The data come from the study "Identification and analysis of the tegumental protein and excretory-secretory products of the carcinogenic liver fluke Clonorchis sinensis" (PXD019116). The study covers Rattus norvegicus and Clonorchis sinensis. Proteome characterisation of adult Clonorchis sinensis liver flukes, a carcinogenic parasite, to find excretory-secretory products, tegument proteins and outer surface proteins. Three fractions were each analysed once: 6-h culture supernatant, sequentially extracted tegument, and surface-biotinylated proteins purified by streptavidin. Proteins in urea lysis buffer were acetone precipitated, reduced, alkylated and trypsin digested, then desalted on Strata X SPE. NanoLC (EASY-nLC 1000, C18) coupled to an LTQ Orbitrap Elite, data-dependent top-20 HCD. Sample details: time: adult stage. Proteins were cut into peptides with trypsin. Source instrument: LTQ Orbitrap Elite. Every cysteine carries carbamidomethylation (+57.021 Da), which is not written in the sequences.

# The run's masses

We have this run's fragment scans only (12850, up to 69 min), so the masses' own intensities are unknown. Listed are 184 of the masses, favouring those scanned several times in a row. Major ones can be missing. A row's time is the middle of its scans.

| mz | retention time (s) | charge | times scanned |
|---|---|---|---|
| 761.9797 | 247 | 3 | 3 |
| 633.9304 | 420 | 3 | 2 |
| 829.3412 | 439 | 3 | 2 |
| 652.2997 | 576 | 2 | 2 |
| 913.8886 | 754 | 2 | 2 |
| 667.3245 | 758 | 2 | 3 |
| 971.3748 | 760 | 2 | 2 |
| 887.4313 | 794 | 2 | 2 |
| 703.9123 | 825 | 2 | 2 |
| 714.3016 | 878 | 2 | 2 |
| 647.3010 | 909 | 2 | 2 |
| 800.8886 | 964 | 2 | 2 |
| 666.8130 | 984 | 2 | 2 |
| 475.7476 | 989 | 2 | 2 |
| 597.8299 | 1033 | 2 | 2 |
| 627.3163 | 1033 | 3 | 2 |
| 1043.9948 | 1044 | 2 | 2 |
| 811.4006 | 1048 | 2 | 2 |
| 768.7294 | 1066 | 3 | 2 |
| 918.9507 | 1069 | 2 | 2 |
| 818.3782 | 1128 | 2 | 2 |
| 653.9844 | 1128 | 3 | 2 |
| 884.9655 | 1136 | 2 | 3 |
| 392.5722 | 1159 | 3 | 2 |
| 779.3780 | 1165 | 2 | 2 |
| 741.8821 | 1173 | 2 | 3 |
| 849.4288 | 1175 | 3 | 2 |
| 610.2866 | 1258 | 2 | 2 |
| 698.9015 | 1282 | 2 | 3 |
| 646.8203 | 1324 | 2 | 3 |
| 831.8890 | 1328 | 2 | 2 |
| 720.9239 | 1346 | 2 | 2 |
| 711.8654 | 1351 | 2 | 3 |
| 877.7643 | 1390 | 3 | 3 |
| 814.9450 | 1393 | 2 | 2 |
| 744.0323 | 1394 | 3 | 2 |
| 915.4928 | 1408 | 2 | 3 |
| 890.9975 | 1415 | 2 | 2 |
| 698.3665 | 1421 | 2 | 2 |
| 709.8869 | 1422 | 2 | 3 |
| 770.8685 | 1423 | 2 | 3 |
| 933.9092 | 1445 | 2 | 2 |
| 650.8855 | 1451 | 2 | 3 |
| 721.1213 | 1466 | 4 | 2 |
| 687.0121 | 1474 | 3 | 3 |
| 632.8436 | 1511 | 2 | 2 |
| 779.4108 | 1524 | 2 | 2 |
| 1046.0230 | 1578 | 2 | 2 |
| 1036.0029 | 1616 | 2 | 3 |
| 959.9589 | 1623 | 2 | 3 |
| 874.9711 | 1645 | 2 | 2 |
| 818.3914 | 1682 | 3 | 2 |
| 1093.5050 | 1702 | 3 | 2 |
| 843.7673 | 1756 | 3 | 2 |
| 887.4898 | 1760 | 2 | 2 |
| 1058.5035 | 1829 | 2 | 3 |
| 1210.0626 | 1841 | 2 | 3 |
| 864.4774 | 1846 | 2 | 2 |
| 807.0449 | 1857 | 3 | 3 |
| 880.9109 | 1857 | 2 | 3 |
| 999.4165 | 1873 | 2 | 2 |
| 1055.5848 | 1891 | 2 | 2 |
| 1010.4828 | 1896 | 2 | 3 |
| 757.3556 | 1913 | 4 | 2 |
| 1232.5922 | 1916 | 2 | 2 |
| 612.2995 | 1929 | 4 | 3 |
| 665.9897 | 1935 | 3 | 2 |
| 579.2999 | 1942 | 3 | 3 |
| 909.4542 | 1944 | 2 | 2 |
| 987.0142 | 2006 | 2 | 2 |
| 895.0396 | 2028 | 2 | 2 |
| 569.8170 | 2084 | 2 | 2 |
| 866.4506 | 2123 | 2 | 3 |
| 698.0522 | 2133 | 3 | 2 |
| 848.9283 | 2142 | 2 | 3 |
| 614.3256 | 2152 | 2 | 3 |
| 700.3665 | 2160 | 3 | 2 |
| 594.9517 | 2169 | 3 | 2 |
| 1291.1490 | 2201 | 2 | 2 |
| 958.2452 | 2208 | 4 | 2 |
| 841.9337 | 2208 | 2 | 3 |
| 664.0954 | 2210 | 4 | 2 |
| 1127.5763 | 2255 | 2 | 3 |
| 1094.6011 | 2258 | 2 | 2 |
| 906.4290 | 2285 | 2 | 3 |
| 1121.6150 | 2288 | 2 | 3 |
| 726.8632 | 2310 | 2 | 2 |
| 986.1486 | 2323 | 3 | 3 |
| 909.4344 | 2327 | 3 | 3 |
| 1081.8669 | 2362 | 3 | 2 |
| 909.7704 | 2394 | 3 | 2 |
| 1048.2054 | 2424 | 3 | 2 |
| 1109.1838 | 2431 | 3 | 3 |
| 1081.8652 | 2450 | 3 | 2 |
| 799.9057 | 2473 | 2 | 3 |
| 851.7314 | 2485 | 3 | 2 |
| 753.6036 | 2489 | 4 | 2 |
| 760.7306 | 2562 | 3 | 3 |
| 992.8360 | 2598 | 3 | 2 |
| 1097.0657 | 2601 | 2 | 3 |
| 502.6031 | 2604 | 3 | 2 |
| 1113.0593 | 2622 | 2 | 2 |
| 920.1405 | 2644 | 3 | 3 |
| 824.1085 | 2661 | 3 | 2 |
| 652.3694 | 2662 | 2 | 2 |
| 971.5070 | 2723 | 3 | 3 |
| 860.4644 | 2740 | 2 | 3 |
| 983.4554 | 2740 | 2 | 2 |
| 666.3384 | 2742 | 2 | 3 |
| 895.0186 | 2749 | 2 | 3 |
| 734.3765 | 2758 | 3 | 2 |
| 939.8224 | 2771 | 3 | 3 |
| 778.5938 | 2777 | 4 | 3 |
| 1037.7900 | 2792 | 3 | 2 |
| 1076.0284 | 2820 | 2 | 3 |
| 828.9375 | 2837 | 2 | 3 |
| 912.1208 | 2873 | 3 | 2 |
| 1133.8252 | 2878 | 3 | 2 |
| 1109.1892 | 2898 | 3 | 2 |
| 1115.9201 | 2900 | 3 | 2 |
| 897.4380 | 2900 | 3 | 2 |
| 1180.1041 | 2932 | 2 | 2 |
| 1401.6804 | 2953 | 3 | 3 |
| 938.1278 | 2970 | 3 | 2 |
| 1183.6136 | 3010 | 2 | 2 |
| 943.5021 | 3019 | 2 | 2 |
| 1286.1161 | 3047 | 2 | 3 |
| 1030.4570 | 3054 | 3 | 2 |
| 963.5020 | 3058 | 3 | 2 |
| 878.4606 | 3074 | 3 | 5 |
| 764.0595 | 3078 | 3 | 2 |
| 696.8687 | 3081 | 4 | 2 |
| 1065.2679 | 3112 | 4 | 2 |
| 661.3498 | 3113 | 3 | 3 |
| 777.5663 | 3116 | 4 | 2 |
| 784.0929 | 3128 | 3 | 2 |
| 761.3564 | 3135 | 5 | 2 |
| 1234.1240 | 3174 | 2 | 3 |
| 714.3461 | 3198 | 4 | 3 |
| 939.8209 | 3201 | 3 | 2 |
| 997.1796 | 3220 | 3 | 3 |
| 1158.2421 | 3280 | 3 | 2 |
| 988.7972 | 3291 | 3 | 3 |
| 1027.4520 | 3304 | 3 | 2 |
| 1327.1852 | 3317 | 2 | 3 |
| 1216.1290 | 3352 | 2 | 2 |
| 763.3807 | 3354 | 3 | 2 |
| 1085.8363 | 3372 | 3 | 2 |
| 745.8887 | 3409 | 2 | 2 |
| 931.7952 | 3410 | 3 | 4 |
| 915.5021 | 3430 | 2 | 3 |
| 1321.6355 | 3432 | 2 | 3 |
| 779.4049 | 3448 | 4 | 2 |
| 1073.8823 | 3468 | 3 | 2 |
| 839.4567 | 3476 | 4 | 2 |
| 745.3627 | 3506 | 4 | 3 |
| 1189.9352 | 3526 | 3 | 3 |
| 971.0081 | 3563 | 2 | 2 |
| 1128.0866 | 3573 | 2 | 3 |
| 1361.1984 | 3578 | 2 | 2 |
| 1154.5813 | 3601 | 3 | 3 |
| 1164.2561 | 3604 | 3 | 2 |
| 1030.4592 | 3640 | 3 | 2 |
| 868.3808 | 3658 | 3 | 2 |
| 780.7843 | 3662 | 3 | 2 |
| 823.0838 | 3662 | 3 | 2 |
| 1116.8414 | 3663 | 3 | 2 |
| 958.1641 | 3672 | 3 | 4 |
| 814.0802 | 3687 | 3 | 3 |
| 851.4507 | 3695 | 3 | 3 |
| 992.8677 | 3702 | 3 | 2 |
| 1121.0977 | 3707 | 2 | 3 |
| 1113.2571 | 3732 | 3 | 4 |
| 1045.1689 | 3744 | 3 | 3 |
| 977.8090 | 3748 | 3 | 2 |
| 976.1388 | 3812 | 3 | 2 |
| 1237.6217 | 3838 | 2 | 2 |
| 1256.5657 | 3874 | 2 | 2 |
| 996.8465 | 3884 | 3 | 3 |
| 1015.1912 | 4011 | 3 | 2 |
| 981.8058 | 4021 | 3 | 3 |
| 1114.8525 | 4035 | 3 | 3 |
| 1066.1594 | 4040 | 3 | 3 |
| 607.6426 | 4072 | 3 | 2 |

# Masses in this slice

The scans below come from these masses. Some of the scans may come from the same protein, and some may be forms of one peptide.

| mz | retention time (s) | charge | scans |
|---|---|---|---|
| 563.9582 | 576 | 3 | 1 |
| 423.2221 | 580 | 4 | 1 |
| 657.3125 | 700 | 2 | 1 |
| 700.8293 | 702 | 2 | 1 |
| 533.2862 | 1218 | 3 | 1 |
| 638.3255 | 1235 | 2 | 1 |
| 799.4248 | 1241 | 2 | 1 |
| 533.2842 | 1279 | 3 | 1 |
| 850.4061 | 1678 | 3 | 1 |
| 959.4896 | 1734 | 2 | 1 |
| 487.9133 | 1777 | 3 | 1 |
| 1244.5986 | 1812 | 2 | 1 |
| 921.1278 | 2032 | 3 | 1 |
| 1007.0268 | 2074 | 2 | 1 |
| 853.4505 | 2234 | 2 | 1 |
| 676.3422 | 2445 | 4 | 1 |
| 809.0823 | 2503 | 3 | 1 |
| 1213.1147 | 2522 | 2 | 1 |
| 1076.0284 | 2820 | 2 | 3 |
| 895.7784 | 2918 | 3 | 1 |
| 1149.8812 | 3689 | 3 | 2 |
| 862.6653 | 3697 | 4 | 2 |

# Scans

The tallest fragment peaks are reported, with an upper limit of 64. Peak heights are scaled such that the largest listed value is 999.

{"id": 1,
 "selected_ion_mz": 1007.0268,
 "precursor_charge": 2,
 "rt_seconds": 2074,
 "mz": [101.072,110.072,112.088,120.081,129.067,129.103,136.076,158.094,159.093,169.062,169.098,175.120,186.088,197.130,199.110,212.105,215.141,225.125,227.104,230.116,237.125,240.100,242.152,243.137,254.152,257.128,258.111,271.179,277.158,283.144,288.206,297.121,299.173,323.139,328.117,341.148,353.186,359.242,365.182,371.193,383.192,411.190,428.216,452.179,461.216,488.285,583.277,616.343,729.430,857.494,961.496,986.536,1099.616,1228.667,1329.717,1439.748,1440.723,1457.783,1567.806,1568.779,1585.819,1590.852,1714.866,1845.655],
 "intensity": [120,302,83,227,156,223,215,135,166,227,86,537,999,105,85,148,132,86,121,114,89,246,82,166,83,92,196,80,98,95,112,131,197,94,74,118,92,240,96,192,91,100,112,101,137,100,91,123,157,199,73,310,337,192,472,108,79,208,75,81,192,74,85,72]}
Suggested sequence: GQLEQQTEIEQLQEALR
Confidence: confident, 99%
From: Uncharacterized protein (CSKR_107352, A0A8T1N0C9)
Explained peaks: 175.120 = y1, 288.206 = y2, 359.242 = y3, 488.285 = y4, 616.343 = y5, 729.430 = y6, 857.494 = y7, 986.536 = y8, 1099.616 = y9, 1228.667 = y10, 1329.717 = y11, 1457.783 = y12, 1585.819 = y13, 1714.866 = y14, 186.088 = b2, 299.173 = b3, 428.216 = b4, 1439.748 = y12-H2O, 1440.723 = y12-NH3, 1567.806 = y13-H2O, 1568.779 = y13-NH3, 169.062 = b2-NH3, 411.190 = b4-NH3, 158.094 = a2, 271.179 = a3, 212.105 = internal QT-H2O, 215.141 = internal LE-CO, 225.125 = internal LE-H2O, 230.116 = internal QT, 240.100 = internal EQ-H2O, 242.152 = internal QL, 243.137 = internal LE, 257.128 = internal QQ, 258.111 = internal EQ, 353.186 = internal QLE-H2O, 371.193 = internal QLE, 101.072 = Q immonium, 112.088 = R-NH3 immonium

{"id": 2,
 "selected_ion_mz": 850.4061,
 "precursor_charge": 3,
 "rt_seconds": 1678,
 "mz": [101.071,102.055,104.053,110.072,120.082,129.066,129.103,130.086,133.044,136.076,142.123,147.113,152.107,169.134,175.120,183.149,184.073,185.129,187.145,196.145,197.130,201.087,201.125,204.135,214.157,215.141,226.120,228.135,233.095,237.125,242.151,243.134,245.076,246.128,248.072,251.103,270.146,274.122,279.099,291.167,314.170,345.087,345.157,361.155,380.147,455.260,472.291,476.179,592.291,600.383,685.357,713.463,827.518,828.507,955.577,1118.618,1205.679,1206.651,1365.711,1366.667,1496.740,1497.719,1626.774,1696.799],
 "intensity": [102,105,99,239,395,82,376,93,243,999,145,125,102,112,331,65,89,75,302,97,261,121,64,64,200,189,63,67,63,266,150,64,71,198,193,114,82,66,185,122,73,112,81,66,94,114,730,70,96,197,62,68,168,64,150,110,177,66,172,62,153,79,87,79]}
Suggested sequence: LTYDSCLAEMCSYQNLKPVTR
Confidence: confident, 99%
From: Uncharacterized protein (CSKR_107352, A0A8T1N0C9)
Explained peaks: 175.120 = y1, 472.291 = y4, 600.383 = y5, 713.463 = y6, 827.518 = y7, 955.577 = y8, 1118.618 = y9, 1205.679 = y10, 1365.711 = y11, 1496.740 = y12, 1696.799 = y14, 215.141 = b2, 455.260 = y4-NH3, 228.135 = y4-NH3++, 197.130 = b2-H2O, 187.145 = a2, 185.129 = internal LA, 201.087 = internal AE, 201.125 = internal VT, 233.095 = internal SY-H2O, 246.128 = internal CL-CO, 248.072 = internal SC, 251.103 = internal SY, 274.122 = internal CL, 279.099 = internal YD, 361.155 = internal SCL, 380.147 = internal TYD, 101.071 = Q immonium, 102.055 = E immonium, 104.053 = M immonium, 133.044 = C(cam) immonium, 136.076 = Y immonium

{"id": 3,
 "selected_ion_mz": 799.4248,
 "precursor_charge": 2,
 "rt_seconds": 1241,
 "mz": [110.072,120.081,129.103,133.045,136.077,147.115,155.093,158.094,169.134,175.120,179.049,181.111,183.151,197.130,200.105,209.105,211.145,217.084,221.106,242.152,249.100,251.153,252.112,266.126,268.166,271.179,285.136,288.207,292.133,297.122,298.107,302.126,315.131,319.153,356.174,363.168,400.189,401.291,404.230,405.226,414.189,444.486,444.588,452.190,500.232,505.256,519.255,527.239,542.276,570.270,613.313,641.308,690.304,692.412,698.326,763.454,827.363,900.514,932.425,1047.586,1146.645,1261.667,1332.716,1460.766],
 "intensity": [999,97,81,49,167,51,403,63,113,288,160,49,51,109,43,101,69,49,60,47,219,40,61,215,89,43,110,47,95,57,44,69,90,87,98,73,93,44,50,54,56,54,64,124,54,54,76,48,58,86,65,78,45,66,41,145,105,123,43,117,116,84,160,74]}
Suggested sequence: HQADVFHAYQILR
Confidence: confident, 99%
From: Hemoglobinase (CSKR_101212, A0A8T1MKT2) (or a close relative)
Explained peaks: 175.120 = y1, 288.207 = y2, 401.291 = y3, 692.412 = y5, 763.454 = y6, 900.514 = y7, 1047.586 = y8, 1146.645 = y9, 1261.667 = y10, 1332.716 = y11, 1460.766 = y12, 266.126 = b2, 452.190 = b4, 698.326 = b6, 158.094 = y1-NH3, 271.179 = y2-NH3, 249.100 = b2-NH3, 319.153 = b3-H2O, 181.111 = internal HA-CO, 200.105 = internal QA, 209.105 = internal HA, 242.152 = internal QI, 285.136 = internal FH, 292.133 = internal YQ, 315.131 = internal QAD, 356.174 = internal FHA, 363.168 = internal AYQ, 110.072 = H immonium, 120.081 = F immonium, 136.077 = Y immonium

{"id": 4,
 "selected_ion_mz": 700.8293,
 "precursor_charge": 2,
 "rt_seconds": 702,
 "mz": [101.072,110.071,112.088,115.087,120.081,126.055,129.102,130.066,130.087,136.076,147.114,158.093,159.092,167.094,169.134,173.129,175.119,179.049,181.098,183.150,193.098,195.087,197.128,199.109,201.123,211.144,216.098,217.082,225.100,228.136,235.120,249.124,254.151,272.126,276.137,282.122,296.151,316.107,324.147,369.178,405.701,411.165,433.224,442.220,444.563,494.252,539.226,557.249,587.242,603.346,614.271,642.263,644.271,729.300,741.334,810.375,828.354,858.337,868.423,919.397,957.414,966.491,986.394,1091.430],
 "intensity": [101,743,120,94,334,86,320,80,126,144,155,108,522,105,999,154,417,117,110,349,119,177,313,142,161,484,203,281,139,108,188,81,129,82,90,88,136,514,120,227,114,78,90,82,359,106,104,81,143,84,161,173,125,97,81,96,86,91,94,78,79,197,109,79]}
Suggested sequence: LPVGDFQGHSEQS
Confidence: likely, 75%
Also possible: none of these, unlikely, 25%
From: Hemoglobinase (CSKR_101212, A0A8T1MKT2) (or a close relative), if the peptide is right
Explained peaks: 587.242 = y5, 644.271 = y6, 919.397 = y8, 1091.430 = y10, 211.144 = b2, 216.098 = y2-H2O, 217.082 = y2-NH3, 183.150 = a2, 254.151 = internal PVG, 272.126 = internal VGD, 282.122 = internal GHS, 369.178 = internal PVGD, 411.165 = internal GHSE, 101.072 = Q immonium, 110.071 = H immonium, 120.081 = F immonium

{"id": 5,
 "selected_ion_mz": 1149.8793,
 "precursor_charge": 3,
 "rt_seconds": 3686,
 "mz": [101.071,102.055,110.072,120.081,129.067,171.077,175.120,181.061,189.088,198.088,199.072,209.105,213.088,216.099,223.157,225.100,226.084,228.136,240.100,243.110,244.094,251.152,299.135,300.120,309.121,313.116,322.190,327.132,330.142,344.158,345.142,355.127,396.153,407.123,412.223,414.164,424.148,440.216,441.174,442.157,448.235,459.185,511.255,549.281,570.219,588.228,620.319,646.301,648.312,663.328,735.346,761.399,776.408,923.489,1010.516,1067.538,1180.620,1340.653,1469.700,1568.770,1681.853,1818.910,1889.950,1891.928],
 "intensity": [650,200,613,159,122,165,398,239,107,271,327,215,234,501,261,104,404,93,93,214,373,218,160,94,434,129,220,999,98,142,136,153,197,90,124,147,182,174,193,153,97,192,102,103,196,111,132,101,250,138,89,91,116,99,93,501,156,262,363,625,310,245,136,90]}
Suggested sequence: ESQNESQQTSPDNLAHIVECIGSFLNTCIR
Confidence: confident, 99%
From: Uncharacterized protein (CSKR_107352, A0A8T1N0C9)
Explained peaks: 175.120 = y1, 448.235 = y3, 549.281 = y4, 663.328 = y5, 776.408 = y6, 923.489 = y7, 1010.516 = y8, 1067.538 = y9, 1180.620 = y10, 1340.653 = y11, 1469.700 = y12, 735.346 = y12++, 1568.770 = y13, 1681.853 = y14, 1818.910 = y15, 1889.950 = y16, 345.142 = b3, 459.185 = b4, 588.228 = b5, 646.301 = y5-NH3, 199.072 = b2-H2O, 327.132 = b3-H2O, 441.174 = b4-H2O, 442.157 = b4-NH3, 570.219 = b5-H2O, 102.055 = a1, 189.088 = a2, 198.088 = internal SQ-H2O, 209.105 = internal AH, 213.088 = internal PD, 216.099 = internal SQ, 223.157 = internal HI-CO, 226.084 = internal NE-H2O, 228.136 = internal NL, 243.110 = internal QN, 244.094 = internal NE, 251.152 = internal HI, 300.120 = internal SPD, 322.190 = internal LAH, 330.142 = internal SQN, 344.158 = internal SQQ, 414.164 = internal SPDN, 440.216 = internal PDNL, 511.255 = internal PDNLA, 648.312 = internal PDNLAH, 101.071 = Q immonium, 110.072 = H immonium, 120.081 = F immonium

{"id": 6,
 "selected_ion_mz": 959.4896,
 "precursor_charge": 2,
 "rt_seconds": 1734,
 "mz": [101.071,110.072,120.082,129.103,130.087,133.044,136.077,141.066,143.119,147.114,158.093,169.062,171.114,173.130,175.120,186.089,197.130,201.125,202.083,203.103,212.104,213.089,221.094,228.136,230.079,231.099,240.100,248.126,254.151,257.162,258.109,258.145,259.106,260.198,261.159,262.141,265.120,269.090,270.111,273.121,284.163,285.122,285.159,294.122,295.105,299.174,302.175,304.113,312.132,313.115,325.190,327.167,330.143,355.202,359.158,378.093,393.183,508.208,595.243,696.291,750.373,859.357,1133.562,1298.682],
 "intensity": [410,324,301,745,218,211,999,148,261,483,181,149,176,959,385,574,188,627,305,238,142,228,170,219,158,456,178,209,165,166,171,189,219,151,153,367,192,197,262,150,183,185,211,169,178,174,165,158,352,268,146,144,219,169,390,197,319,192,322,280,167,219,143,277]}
Suggested sequence: TVTEQLNPDGIGCCLLK
Confidence: probable, 90%
From: Uncharacterized protein (CSKR_107352, A0A8T1N0C9)
Explained peaks: 147.114 = y1, 260.198 = y2, 750.373 = y6, 201.125 = b2, 302.175 = b3, 129.103 = y1-H2O, 130.087 = y1-NH3, 284.163 = b3-H2O, 173.130 = a2, 101.071 = Q immonium, 133.044 = C(cam) immonium

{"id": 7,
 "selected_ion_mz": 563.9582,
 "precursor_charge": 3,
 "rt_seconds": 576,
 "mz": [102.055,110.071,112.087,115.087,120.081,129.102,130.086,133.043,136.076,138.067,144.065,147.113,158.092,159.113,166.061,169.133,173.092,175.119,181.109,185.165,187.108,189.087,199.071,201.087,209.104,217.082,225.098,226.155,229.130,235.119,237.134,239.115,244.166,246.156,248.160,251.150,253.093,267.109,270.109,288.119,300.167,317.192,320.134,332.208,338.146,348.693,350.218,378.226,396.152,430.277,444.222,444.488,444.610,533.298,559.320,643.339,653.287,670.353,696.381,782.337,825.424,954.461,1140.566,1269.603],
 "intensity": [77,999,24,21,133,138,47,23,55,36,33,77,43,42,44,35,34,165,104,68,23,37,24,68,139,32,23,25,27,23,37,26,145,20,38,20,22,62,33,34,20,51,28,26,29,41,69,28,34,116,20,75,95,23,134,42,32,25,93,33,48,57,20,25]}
Suggested sequence: LVHAESVEEHELAAR
Confidence: confident, 99%
From: Hemoglobinase (CSKR_101212, A0A8T1MKT2) (or a close relative)
Explained peaks: 175.119 = y1, 246.156 = y2, 317.192 = y3, 430.277 = y4, 559.320 = y5, 696.381 = y6, 348.693 = y6++, 825.424 = y7, 954.461 = y8, 1140.566 = y10, 1269.603 = y11, 350.218 = b3, 158.092 = y1-NH3, 229.130 = y2-NH3, 300.167 = y3-NH3, 332.208 = b3-H2O, 185.165 = a2, 159.113 = internal SV-CO, 173.092 = internal AE-CO, 181.109 = internal HA-CO, 187.108 = internal SV, 189.087 = internal ES-CO, 199.071 = internal ES-H2O, 201.087 = internal AE, 209.104 = internal HA, 217.082 = internal ES, 237.134 = internal VH, 239.115 = internal EH-CO, 267.109 = internal EH, 270.109 = internal AES-H2O, 288.119 = internal AES, 320.134 = internal HAE-H2O, 338.146 = internal HAE, 396.152 = internal EEH, 102.055 = E immonium, 110.071 = H immonium, 112.087 = R-NH3 immonium

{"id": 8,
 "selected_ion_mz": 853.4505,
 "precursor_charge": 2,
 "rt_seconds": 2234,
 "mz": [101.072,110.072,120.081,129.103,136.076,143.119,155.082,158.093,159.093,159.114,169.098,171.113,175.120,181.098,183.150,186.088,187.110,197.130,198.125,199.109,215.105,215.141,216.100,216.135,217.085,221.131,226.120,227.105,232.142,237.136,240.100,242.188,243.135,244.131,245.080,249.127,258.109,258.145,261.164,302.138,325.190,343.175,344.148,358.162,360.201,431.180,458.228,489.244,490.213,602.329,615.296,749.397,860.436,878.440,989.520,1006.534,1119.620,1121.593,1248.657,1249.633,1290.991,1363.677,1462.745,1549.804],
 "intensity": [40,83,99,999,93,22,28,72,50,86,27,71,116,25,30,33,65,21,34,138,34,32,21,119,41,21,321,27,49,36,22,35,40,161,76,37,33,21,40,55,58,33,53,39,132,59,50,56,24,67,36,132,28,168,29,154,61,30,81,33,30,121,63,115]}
Suggested sequence: VGSDVELRCVYPRR
Confidence: likely, 75%
Also possible: VGSVDELRCVYPRR, unlikely, 10%
The peaks leave doubt about the order of one residue pair.
From: Inducible T-cell co-stimulator ligand (Icoslg, F1LVL2, Rattus norvegicus), if the peptide is right
Explained peaks (top candidate): 175.120 = y1, 1006.534 = y7, 1119.620 = y8, 1248.657 = y9, 1462.745 = y11, 1549.804 = y12, 244.131 = b3, 458.228 = b5, 158.093 = y1-NH3, 989.520 = y7-NH3, 226.120 = b3-H2O, 129.103 = a2, 216.135 = a3, 187.110 = internal DV-CO, 215.105 = internal DV, 215.141 = internal EL-CO, 243.135 = internal EL, 302.138 = internal SDV, 344.148 = internal DVE, 431.180 = internal SDVE, 136.076 = Y immonium

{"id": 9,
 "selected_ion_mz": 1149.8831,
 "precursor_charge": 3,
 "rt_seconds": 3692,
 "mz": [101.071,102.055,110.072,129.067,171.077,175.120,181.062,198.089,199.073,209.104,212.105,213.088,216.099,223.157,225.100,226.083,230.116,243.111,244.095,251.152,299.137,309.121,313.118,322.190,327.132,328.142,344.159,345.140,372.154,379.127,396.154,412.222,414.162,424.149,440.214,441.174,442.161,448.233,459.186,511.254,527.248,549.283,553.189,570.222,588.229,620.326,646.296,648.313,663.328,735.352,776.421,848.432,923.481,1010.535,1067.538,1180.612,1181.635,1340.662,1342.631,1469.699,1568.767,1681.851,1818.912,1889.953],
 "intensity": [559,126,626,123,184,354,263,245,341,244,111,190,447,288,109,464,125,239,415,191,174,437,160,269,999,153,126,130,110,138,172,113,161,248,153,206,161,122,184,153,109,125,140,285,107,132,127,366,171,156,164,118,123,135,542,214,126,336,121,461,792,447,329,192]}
Same precursor as scan 5 and at about the same time. Shared peaks include scan 5's y10, y11, y12, y12++, y13, y14, y15 and y16.
Suggested sequence: ESQNESQQTSPDNLAHIVECIGSFLNTCIR
Confidence: confident, 99%
From: Uncharacterized protein (CSKR_107352, A0A8T1N0C9)
Explained peaks: 175.120 = y1, 448.233 = y3, 549.283 = y4, 663.328 = y5, 776.421 = y6, 923.481 = y7, 1067.538 = y9, 1180.612 = y10, 1340.662 = y11, 1469.699 = y12, 735.352 = y12++, 1568.767 = y13, 1681.851 = y14, 1818.912 = y15, 1889.953 = y16, 345.140 = b3, 459.186 = b4, 588.229 = b5, 646.296 = y5-NH3, 199.073 = b2-H2O, 327.132 = b3-H2O, 441.174 = b4-H2O, 442.161 = b4-NH3, 570.222 = b5-H2O, 102.055 = a1, 198.089 = internal SQ-H2O, 209.104 = internal AH, 212.105 = internal QT-H2O, 213.088 = internal PD, 216.099 = internal SQ, 223.157 = internal HI-CO, 226.083 = internal NE-H2O, 230.116 = internal QT, 243.111 = internal QN, 244.095 = internal NE, 251.152 = internal HI, 322.190 = internal LAH, 344.159 = internal SQQ, 372.154 = internal QNE, 414.162 = internal SPDN, 440.214 = internal PDNL, 511.254 = internal PDNLA, 648.313 = internal PDNLAH, 101.071 = Q immonium, 110.072 = H immonium

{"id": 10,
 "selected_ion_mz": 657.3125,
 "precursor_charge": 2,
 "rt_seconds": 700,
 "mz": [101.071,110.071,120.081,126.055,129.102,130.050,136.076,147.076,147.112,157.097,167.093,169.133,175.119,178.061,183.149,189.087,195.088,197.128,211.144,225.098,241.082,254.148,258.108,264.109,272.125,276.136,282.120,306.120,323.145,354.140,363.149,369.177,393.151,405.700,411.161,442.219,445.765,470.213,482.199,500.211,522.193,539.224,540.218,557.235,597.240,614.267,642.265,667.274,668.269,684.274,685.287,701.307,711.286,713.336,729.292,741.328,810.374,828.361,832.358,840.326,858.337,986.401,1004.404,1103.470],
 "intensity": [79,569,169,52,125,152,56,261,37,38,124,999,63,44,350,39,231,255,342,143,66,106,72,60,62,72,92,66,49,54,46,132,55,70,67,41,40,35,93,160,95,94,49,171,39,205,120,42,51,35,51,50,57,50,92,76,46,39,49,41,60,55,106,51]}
Suggested sequence: LPVGDFQGHSEQ
Confidence: confident, 99%
From: Hemoglobinase (CSKR_101212, A0A8T1MKT2) (or a close relative)
Explained peaks: 147.076 = y1, 363.149 = y3, 500.211 = y4, 557.235 = y5, 685.287 = y6, 832.358 = y7, 1004.404 = y9, 1103.470 = y10, 211.144 = b2, 130.050 = y1-NH3, 258.108 = y2-H2O, 482.199 = y4-H2O, 539.224 = y5-H2O, 667.274 = y6-H2O, 668.269 = y6-NH3, 986.401 = y9-H2O, 183.149 = a2, 254.148 = internal PVG, 264.109 = internal GHS-H2O, 272.125 = internal VGD, 282.120 = internal GHS, 323.145 = internal QGH, 354.140 = internal HSE, 369.177 = internal PVGD, 411.161 = internal GHSE, 470.213 = internal FQGH, 101.071 = Q immonium, 110.071 = H immonium, 120.081 = F immonium

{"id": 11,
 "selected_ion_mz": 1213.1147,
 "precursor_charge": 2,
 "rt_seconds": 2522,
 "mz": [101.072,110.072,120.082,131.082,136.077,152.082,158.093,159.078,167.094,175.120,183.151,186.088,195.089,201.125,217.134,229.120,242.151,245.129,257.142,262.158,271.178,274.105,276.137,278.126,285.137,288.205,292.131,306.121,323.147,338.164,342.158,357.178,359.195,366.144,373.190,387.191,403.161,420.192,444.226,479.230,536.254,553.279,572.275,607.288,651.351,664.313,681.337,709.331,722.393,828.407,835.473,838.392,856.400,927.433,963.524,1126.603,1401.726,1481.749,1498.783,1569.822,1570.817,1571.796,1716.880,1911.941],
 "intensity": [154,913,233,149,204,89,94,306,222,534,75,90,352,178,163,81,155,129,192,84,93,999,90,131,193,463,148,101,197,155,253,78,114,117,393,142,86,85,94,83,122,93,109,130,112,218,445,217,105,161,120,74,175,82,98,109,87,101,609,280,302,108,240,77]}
Suggested sequence: SADLQGHFAPFQYQLASFEIR
Confidence: confident, 99%
From: Uncharacterized protein (CSKR_107352, A0A8T1N0C9)
Explained peaks: 175.120 = y1, 288.205 = y2, 651.351 = y5, 722.393 = y6, 835.473 = y7, 963.524 = y8, 1126.603 = y9, 1401.726 = y11, 1498.783 = y12, 1569.822 = y13, 1716.880 = y14, 159.078 = b2, 274.105 = b3, 387.191 = b4, 572.275 = b6, 709.331 = b7, 856.400 = b8, 927.433 = b9, 158.093 = y1-NH3, 271.178 = y2-NH3, 1481.749 = y12-NH3, 838.392 = b8-H2O, 131.082 = a2, 359.195 = a4, 681.337 = a7, 828.407 = a8, 167.094 = internal GH-CO, 186.088 = internal QG, 195.089 = internal GH, 201.125 = internal DL-CO, 217.134 = internal PF-CO, 229.120 = internal DL, 242.151 = internal LQ, 245.129 = internal PF, 257.142 = internal HF-CO, 276.137 = internal FQ, 285.137 = internal HF, 292.131 = internal QY, 323.147 = internal QGH, 342.158 = internal GHF, 357.178 = internal DLQ, 373.190 = internal PFQ, 420.192 = internal QYQ, 444.226 = internal APFQ, 536.254 = internal PFQY, 664.313 = internal PFQYQ, 101.072 = Q immonium, 110.072 = H immonium, 120.082 = F immonium, 136.077 = Y immonium, 1570.817 = y13 13C

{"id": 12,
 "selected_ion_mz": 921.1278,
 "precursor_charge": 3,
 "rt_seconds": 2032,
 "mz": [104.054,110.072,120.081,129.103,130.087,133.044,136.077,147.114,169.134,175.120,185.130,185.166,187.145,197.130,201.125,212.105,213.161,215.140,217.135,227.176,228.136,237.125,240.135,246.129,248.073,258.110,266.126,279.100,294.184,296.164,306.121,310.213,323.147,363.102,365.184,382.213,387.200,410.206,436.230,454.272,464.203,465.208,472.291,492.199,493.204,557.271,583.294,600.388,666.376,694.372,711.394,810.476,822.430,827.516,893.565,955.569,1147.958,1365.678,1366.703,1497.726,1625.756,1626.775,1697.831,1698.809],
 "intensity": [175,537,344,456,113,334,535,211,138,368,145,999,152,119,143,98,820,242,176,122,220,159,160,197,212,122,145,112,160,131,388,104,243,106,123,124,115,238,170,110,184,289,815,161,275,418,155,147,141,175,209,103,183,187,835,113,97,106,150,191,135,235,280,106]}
Compared with scan 2, this peptide measures about 212.17 Da heavier. Recurring here: scan 2's y1, y4, y5, y7 and y8.
Suggested sequence: VLLTYDSCLAEMCSYQNLKPVTR
Confidence: probable, 90%
From: Uncharacterized protein (CSKR_107352, A0A8T1N0C9)
Explained peaks: 175.120 = y1, 472.291 = y4, 600.388 = y5, 827.516 = y7, 955.569 = y8, 1365.678 = y11, 1625.756 = y13, 213.161 = b2, 454.272 = y4-H2O, 228.136 = y4-NH3++, 810.476 = y7-NH3, 185.166 = a2, 493.204 = internal SYQN, 104.054 = M immonium, 133.044 = C(cam) immonium, 136.077 = Y immonium

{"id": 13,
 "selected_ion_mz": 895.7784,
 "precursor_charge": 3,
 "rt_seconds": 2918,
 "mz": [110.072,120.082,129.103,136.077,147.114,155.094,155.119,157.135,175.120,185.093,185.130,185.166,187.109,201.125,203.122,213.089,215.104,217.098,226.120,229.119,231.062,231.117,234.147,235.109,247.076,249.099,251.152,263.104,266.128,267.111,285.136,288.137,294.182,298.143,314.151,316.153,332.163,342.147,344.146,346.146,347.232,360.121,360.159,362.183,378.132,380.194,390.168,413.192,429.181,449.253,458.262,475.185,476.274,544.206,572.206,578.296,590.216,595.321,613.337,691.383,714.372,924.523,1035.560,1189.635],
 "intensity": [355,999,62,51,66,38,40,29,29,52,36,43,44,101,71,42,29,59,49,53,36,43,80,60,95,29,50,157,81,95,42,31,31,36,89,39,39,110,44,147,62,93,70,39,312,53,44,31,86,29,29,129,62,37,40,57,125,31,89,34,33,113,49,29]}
Suggested sequence: (-17.03)-QTFDDIVMDVTTFHQPTIHELSK
Confidence: confident, 99%
From: Hemoglobinase (CSKR_101212, A0A8T1MKT2) (or a close relative)
Explained peaks: 147.114 = y1, 234.147 = y2, 347.232 = y3, 476.274 = y4, 613.337 = y5, 924.523 = y8, 1189.635 = y10, 595.321 = y10++, 213.089 = b2, 360.159 = b3, 475.185 = b4, 590.216 = b5, 129.103 = y1-H2O, 458.262 = y4-H2O, 1035.560 = y9-NH3, 342.147 = b3-H2O, 572.206 = b5-H2O, 185.093 = a2, 332.163 = a3, 187.109 = internal DV-CO, 201.125 = internal VT, 203.122 = internal VM-CO, 215.104 = internal DV, 226.120 = internal QP, 229.119 = internal DI, 231.062 = internal DD, 231.117 = internal VM, 235.109 = internal FD-CO, 247.076 = internal MD, 249.099 = internal HE-H2O, 251.152 = internal IH, 263.104 = internal FD, 266.128 = internal HQ, 267.111 = internal HE, 285.136 = internal FH, 298.143 = internal DVT-H2O, 316.153 = internal DVT, 344.146 = internal DDI, 346.146 = internal VMD, 362.183 = internal IHE-H2O, 378.132 = internal FDD, 380.194 = internal IHE, 449.253 = internal PTIH, 578.296 = internal PTIHE, 691.383 = internal PTIHEL, 110.072 = H immonium, 120.082 = F immonium

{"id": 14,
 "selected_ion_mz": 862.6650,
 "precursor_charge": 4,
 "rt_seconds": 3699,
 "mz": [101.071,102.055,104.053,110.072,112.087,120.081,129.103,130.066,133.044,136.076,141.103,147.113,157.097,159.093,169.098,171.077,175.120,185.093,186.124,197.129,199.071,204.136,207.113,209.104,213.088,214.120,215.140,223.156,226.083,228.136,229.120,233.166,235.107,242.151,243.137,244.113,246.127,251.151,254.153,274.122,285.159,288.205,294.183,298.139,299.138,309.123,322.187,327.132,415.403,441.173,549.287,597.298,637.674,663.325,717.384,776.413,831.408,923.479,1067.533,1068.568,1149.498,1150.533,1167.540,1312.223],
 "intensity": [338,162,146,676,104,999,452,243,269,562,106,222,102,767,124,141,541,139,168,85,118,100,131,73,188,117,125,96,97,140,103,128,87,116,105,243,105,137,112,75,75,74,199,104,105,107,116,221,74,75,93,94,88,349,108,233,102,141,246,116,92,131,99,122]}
Same neutral mass as scan 9, in a different charge state and at about the same time. Recurring here: that scan's y1, y4, y5, y6, y7 and y9.
Suggested sequence: ESQNESQQTSPDNLAHIVECIGSFLNTCIR
Confidence: possible, 60%
Also possible: none of these, possible, 40%
From: Uncharacterized protein (CSKR_107352, A0A8T1N0C9), if the peptide is right
Explained peaks: 175.120 = y1, 288.205 = y2, 549.287 = y4, 663.325 = y5, 776.413 = y6, 923.479 = y7, 1067.533 = y9, 199.071 = b2-H2O, 327.132 = b3-H2O, 441.173 = b4-H2O, 102.055 = a1, 322.187 = internal LAH, 101.071 = Q immonium, 110.072 = H immonium, 112.087 = R-NH3 immonium, 120.081 = F immonium, 133.044 = C(cam) immonium

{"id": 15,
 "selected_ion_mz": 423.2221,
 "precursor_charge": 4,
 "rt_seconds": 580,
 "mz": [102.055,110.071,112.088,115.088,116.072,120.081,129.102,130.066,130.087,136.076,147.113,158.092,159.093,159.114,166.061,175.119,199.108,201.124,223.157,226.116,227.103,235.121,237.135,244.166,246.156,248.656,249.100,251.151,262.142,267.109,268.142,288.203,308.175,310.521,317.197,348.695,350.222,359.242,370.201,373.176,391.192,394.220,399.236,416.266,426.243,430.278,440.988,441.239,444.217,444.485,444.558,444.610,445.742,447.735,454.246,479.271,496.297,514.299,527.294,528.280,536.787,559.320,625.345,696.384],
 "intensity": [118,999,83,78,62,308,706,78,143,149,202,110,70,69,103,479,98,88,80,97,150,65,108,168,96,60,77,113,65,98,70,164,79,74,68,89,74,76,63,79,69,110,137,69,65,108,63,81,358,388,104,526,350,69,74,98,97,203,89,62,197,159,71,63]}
Same neutral mass as scan 7, in a different charge state and at about the same time. Recurring here: that scan's b3, y1, y2, y3, y4, y5, y6 and y6++.
Suggested sequence: LVHAESVEEHELAAR
Confidence: confident, 99%
From: Hemoglobinase (CSKR_101212, A0A8T1MKT2) (or a close relative)
Explained peaks: 175.119 = y1, 246.156 = y2, 317.197 = y3, 430.278 = y4, 559.320 = y5, 696.384 = y6, 348.695 = y6++, 350.222 = b3, 158.092 = y1-NH3, 308.175 = internal VHA, 102.055 = E immonium, 110.071 = H immonium, 112.088 = R-NH3 immonium

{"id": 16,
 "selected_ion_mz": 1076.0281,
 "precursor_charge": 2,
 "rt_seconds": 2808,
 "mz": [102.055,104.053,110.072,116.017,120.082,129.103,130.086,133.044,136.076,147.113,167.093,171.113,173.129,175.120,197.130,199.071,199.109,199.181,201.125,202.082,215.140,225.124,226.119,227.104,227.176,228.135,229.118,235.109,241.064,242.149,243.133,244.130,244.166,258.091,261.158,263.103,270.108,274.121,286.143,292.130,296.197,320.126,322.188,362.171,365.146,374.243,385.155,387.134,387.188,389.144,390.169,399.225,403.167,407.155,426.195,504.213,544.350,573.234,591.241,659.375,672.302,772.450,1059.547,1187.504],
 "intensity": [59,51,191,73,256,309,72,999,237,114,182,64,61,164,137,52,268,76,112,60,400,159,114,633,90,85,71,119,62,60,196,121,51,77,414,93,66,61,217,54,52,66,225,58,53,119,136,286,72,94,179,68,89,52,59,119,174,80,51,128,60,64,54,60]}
Suggested sequence: ELCPEYNSVESAIDGLINK
Confidence: confident, 99%
From: Uncharacterized protein (CSKR_107352, A0A8T1N0C9)
Explained peaks: 147.113 = y1, 261.158 = y2, 374.243 = y3, 544.350 = y5, 659.375 = y6, 772.450 = y7, 243.133 = b2, 403.167 = b3, 129.103 = y1-H2O, 130.086 = y1-NH3, 244.130 = y2-NH3, 225.124 = b2-H2O, 385.155 = b3-H2O, 102.055 = a1, 215.140 = a2, 286.143 = internal IDG, 365.146 = internal YNS, 387.134 = internal CPE, 387.188 = internal VESA, 390.169 = internal PEY, 399.225 = internal IDGL, 407.155 = internal EYN, 504.213 = internal PEYN, 591.241 = internal PEYNS, 133.044 = C(cam) immonium, 136.076 = Y immonium

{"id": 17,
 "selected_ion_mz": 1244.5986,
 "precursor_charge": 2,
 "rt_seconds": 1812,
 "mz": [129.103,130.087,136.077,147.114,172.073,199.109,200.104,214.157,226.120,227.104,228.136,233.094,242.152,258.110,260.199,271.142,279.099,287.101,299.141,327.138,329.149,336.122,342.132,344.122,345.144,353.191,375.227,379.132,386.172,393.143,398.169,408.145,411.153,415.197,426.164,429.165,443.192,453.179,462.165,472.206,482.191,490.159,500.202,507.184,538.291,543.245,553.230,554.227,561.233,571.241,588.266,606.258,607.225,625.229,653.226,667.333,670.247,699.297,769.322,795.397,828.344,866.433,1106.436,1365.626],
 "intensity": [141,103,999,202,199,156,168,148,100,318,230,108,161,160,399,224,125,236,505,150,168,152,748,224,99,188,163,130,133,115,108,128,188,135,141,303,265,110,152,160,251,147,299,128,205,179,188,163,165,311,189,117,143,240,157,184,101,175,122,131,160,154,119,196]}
Suggested sequence: YYGDGNVQIIPEDSAAQEYDLK
Confidence: confident, 99%
From: Uncharacterized protein (CSKR_107352, A0A8T1N0C9)
Explained peaks: 147.114 = y1, 260.199 = y2, 375.227 = y3, 538.291 = y4, 667.333 = y5, 795.397 = y6, 866.433 = y7, 1365.626 = y12, 327.138 = b2, 670.247 = b6, 769.322 = b7, 129.103 = y1-H2O, 130.087 = y1-NH3, 653.226 = b6-NH3, 299.141 = a2, 271.142 = internal GNV, 287.101 = internal DGN, 329.149 = internal AQE, 336.122 = internal YGD, 342.132 = internal PED, 344.122 = internal GDGN, 345.144 = internal DSAA, 386.172 = internal DGNV, 393.143 = internal YGDG, 408.145 = internal EYD, 429.165 = internal PEDS, 500.202 = internal PEDSA, 571.241 = internal PEDSAA, 136.077 = Y immonium

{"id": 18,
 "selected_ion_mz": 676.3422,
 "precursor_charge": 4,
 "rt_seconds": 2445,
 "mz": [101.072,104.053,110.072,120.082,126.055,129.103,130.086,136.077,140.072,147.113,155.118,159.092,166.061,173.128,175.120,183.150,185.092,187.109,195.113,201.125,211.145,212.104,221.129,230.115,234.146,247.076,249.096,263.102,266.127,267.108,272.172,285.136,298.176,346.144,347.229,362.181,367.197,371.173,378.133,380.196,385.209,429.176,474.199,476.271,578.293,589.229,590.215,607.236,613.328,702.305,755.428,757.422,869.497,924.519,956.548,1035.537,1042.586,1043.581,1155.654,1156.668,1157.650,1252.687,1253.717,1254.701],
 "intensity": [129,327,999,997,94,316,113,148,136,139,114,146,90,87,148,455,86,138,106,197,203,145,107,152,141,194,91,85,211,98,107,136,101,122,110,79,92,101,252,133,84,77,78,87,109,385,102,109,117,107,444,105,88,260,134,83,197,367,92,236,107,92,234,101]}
Compared with scan 13, this peptide measures about 17.03 Da heavier. The peaks in common include that scan's y1, y2, y3, y4, y5 and y8. Shifted by that mass: scan 13's b2 to 230.115, b5 to 607.236.
Suggested sequence: QTFDDIVMDVTTFHQPTIHELSK
Confidence: probable, 90%
From: Hemoglobinase (CSKR_101212, A0A8T1MKT2) (or a close relative)
Explained peaks: 147.113 = y1, 234.146 = y2, 347.229 = y3, 476.271 = y4, 613.328 = y5, 924.519 = y8, 230.115 = b2, 607.236 = b5, 129.103 = y1-H2O, 130.086 = y1-NH3, 1035.537 = y9-NH3, 212.104 = b2-H2O, 474.199 = b4-H2O, 589.229 = b5-H2O, 590.215 = b5-NH3, 702.305 = b6-H2O, 101.072 = a1, 173.128 = internal VT-CO, 201.125 = internal VT, 247.076 = internal MD, 249.096 = internal HE-H2O, 263.102 = internal FD, 266.127 = internal HQ, 267.108 = internal HE, 285.136 = internal FH, 346.144 = internal VMD, 362.181 = internal IHE-H2O, 378.133 = internal FDD, 380.196 = internal IHE, 578.293 = internal PTIHE, 104.053 = M immonium, 110.072 = H immonium, 120.082 = F immonium

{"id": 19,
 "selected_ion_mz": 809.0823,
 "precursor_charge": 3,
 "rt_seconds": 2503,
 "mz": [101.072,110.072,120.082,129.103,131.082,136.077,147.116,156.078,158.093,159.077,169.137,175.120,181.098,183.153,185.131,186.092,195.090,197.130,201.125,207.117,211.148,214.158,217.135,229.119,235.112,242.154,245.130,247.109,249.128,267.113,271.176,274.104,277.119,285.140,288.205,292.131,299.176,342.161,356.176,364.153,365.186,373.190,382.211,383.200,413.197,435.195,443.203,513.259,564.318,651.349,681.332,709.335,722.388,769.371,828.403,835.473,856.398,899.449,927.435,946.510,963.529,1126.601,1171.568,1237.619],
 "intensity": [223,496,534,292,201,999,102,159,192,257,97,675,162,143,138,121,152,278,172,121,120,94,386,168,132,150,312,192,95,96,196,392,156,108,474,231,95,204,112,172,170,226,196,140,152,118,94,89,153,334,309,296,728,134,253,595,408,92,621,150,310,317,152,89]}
Same neutral mass as scan 11, in a different charge state and at about the same time. Shared peaks include scan 11's b9, y1, y2, y5, y6, y7, y8 and y9.
Suggested sequence: SADLQGHFAPFQYQLASFEIR
Confidence: confident, 99%
From: Uncharacterized protein (CSKR_107352, A0A8T1N0C9)
Explained peaks: 175.120 = y1, 288.205 = y2, 564.318 = y4, 651.349 = y5, 722.388 = y6, 835.473 = y7, 963.529 = y8, 1126.601 = y9, 159.077 = b2, 274.104 = b3, 709.335 = b7, 856.398 = b8, 927.435 = b9, 1171.568 = b11, 158.093 = y1-NH3, 271.176 = y2-NH3, 946.510 = y8-NH3, 1237.619 = y10-NH3, 131.082 = a2, 681.332 = a7, 828.403 = a8, 185.131 = internal LA, 195.090 = internal GH, 201.125 = internal DL-CO, 217.135 = internal PF-CO, 229.119 = internal DL, 245.130 = internal PF, 277.119 = internal FE, 292.131 = internal QY, 342.161 = internal GHF, 356.176 = internal HFA, 364.153 = internal SFE, 373.190 = internal PFQ, 413.197 = internal GHFA, 101.072 = Q immonium, 110.072 = H immonium, 120.082 = F immonium, 136.077 = Y immonium

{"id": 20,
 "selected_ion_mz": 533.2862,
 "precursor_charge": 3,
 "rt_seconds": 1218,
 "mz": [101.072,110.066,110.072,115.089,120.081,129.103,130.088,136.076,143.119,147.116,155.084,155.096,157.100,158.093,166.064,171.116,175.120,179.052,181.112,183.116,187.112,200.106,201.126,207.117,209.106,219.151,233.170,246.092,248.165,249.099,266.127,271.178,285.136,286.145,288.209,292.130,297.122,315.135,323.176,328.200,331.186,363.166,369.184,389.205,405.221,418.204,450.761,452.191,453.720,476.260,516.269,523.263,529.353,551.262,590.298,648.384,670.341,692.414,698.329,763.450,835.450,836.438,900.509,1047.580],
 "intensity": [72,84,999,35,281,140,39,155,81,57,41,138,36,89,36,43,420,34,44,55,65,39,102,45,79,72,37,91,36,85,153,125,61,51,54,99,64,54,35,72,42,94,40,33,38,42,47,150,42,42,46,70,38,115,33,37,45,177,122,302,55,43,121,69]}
The same neutral mass as scan 3, in a different charge state and at about the same time. The peaks in common include that scan's b4, b6, y1, y2, y5, y6, y7 and y8.
Suggested sequence: HQADVFHAYQILR
Confidence: confident, 99%
From: Hemoglobinase (CSKR_101212, A0A8T1MKT2) (or a close relative)
Explained peaks: 175.120 = y1, 288.209 = y2, 529.353 = y4, 692.414 = y5, 763.450 = y6, 900.509 = y7, 450.761 = y7++, 1047.580 = y8, 266.127 = b2, 452.191 = b4, 551.262 = b5, 698.329 = b6, 418.204 = b7++, 453.720 = b8++, 158.093 = y1-NH3, 271.178 = y2-NH3, 249.099 = b2-NH3, 523.263 = a5, 181.112 = internal HA-CO, 200.106 = internal QA, 209.106 = internal HA, 285.136 = internal FH, 292.130 = internal YQ, 363.166 = internal AYQ, 101.072 = Q immonium, 110.072 = H immonium, 120.081 = F immonium, 136.076 = Y immonium

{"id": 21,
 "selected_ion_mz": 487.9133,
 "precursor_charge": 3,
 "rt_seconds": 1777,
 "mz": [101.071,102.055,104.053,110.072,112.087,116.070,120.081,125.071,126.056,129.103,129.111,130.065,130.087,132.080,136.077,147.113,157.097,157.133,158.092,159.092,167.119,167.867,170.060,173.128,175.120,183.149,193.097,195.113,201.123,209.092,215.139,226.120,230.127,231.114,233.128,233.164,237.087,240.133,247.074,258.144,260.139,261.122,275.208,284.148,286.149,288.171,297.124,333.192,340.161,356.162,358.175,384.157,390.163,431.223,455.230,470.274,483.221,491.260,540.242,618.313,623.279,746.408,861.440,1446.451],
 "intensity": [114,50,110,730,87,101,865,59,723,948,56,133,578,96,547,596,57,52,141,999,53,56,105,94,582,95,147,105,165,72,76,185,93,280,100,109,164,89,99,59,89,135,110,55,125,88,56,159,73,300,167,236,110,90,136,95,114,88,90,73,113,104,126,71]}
Suggested sequence: unidentified

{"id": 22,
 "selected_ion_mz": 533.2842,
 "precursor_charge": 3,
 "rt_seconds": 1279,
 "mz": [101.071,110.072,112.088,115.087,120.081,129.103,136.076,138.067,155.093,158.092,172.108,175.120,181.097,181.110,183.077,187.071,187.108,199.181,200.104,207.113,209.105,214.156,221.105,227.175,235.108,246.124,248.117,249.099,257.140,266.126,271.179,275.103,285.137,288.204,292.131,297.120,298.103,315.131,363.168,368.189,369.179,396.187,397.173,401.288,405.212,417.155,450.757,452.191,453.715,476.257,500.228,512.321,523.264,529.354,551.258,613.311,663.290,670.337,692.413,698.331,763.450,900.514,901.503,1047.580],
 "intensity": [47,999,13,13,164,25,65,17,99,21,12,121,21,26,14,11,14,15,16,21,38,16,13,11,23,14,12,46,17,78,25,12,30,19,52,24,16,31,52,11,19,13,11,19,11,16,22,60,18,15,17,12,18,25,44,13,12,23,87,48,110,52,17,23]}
Same neutral mass as scan 3, at another charge. The peaks in common include that scan's b6, y1, y2, y3, y5, y6, y7 and y8.
Suggested sequence: HQADVFHAYQILR
Confidence: confident, 99%
From: Hemoglobinase (CSKR_101212, A0A8T1MKT2) (or a close relative)
Explained peaks: 175.120 = y1, 288.204 = y2, 401.288 = y3, 529.354 = y4, 692.413 = y5, 763.450 = y6, 900.514 = y7, 450.757 = y7++, 1047.580 = y8, 266.126 = b2, 452.191 = b4, 551.258 = b5, 698.331 = b6, 453.715 = b8++, 158.092 = y1-NH3, 271.179 = y2-NH3, 512.321 = y4-NH3, 248.117 = b2-H2O, 249.099 = b2-NH3, 523.264 = a5, 670.337 = a6, 172.108 = internal QA-CO, 181.110 = internal HA-CO, 187.071 = internal AD, 199.181 = internal IL-CO, 200.104 = internal QA, 207.113 = internal AY-CO, 209.105 = internal HA, 227.175 = internal IL, 235.108 = internal AY, 257.140 = internal FH-CO, 285.137 = internal FH, 292.131 = internal YQ, 315.131 = internal QAD, 363.168 = internal AYQ, 405.212 = internal YQI, 500.228 = internal HAYQ, 101.071 = Q immonium, 110.072 = H immonium, 112.088 = R-NH3 immonium, 120.081 = F immonium, 136.076 = Y immonium

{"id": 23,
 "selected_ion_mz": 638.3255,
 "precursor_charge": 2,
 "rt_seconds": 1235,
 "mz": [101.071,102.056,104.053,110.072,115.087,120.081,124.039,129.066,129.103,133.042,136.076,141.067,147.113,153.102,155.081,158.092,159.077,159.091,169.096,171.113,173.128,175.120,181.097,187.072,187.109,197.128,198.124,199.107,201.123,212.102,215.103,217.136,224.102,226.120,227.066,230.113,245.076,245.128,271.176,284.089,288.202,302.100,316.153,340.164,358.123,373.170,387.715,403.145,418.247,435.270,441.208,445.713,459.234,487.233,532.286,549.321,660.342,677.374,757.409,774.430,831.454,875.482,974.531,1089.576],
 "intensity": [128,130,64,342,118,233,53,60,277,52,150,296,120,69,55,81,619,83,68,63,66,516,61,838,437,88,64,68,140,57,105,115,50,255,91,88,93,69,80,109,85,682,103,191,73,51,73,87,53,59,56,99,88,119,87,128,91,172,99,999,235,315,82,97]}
Suggested sequence: GEDVTPQNFLR
Confidence: confident, 99%
From: Hemoglobinase (CSKR_101212, A0A8T1MKT2) (or a close relative)
Explained peaks: 175.120 = y1, 288.202 = y2, 435.270 = y3, 549.321 = y4, 677.374 = y5, 774.430 = y6, 387.715 = y6++, 875.482 = y7, 974.531 = y8, 1089.576 = y9, 187.072 = b2, 302.100 = b3, 158.092 = y1-NH3, 271.176 = y2-NH3, 418.247 = y3-NH3, 532.286 = y4-NH3, 660.342 = y5-NH3, 757.409 = y6-NH3, 284.089 = b3-H2O, 159.077 = a2, 171.113 = internal TP-CO, 173.128 = internal VT-CO, 181.097 = internal TP-H2O, 187.109 = internal DV-CO, 198.124 = internal PQ-CO, 199.107 = internal TP, 201.123 = internal VT, 215.103 = internal DV, 226.120 = internal PQ, 227.066 = internal ED-H2O, 245.076 = internal ED, 316.153 = internal DVT, 340.164 = internal PQN, 441.208 = internal TPQN, 487.233 = internal PQNF, 101.071 = Q immonium, 102.056 = E immonium, 120.081 = F immonium

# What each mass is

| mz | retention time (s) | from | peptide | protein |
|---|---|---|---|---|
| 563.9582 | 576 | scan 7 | LVHAESVEEHELAAR | Hemoglobinase (A0A8T1MKT2) (or a close relative) |
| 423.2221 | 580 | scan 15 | LVHAESVEEHELAAR | Hemoglobinase (A0A8T1MKT2) (or a close relative) |
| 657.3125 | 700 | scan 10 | LPVGDFQGHSEQ | Hemoglobinase (A0A8T1MKT2) (or a close relative) |
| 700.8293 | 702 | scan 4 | LPVGDFQGHSEQS (uncertain) | Hemoglobinase (A0A8T1MKT2) (or a close relative), if the peptide is right |
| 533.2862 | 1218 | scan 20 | HQADVFHAYQILR | Hemoglobinase (A0A8T1MKT2) (or a close relative) |
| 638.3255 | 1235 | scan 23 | GEDVTPQNFLR | Hemoglobinase (A0A8T1MKT2) (or a close relative) |
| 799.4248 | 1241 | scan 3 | HQADVFHAYQILR | Hemoglobinase (A0A8T1MKT2) (or a close relative) |
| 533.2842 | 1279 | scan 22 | HQADVFHAYQILR | Hemoglobinase (A0A8T1MKT2) (or a close relative) |
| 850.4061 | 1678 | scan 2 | LTYDSCLAEMCSYQNLKPVTR | Uncharacterized protein (A0A8T1N0C9) |
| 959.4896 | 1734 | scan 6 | TVTEQLNPDGIGCCLLK | Uncharacterized protein (A0A8T1N0C9) |
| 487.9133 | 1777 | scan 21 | unknown | - |
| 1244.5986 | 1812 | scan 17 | YYGDGNVQIIPEDSAAQEYDLK | Uncharacterized protein (A0A8T1N0C9) |
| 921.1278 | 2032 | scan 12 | VLLTYDSCLAEMCSYQNLKPVTR | Uncharacterized protein (A0A8T1N0C9) |
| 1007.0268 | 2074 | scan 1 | GQLEQQTEIEQLQEALR | Uncharacterized protein (A0A8T1N0C9) |
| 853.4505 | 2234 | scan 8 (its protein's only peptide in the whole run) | VGSDVELRCVYPRR (uncertain) | Icoslg, if the peptide is right (rests on one peptide) |
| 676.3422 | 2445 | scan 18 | QTFDDIVMDVTTFHQPTIHELSK | Hemoglobinase (A0A8T1MKT2) (or a close relative) |
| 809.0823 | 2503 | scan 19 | SADLQGHFAPFQYQLASFEIR | Uncharacterized protein (A0A8T1N0C9) |
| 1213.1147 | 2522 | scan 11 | SADLQGHFAPFQYQLASFEIR | Uncharacterized protein (A0A8T1N0C9) |
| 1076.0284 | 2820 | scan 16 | ELCPEYNSVESAIDGLINK | Uncharacterized protein (A0A8T1N0C9) |
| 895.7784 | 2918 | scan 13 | (-17.03)-QTFDDIVMDVTTFHQPTIHELSK | Hemoglobinase (A0A8T1MKT2) (or a close relative) |
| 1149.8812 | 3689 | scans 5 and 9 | ESQNESQQTSPDNLAHIVECIGSFLNTCIR | Uncharacterized protein (A0A8T1N0C9) |
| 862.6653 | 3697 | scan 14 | ESQNESQQTSPDNLAHIVECIGSFLNTCIR (uncertain) | Uncharacterized protein (A0A8T1N0C9), if the peptide is right |

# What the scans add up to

- Scans 1, 2, 5, 6, 9, 11, 12, 16, 17 and 19: 8 peptides of Uncharacterized protein (CSKR_107352, A0A8T1N0C9). These scans cover residues 722-743, 754-770, 783-812, 815-835, 946-968, 1050-1068 and 1072-1088 of its 1108 residues. Scan 14 may belong here too.
- Scans 3, 7, 10, 13, 15, 18, 20, 22 and 23: 5 peptides of Hemoglobinase (CSKR_101212, A0A8T1MKT2). These scans cover residues 52-64, 112-122, 285-296, 326-340 and 354-376 of its 432 residues. Scan 4 may belong here too.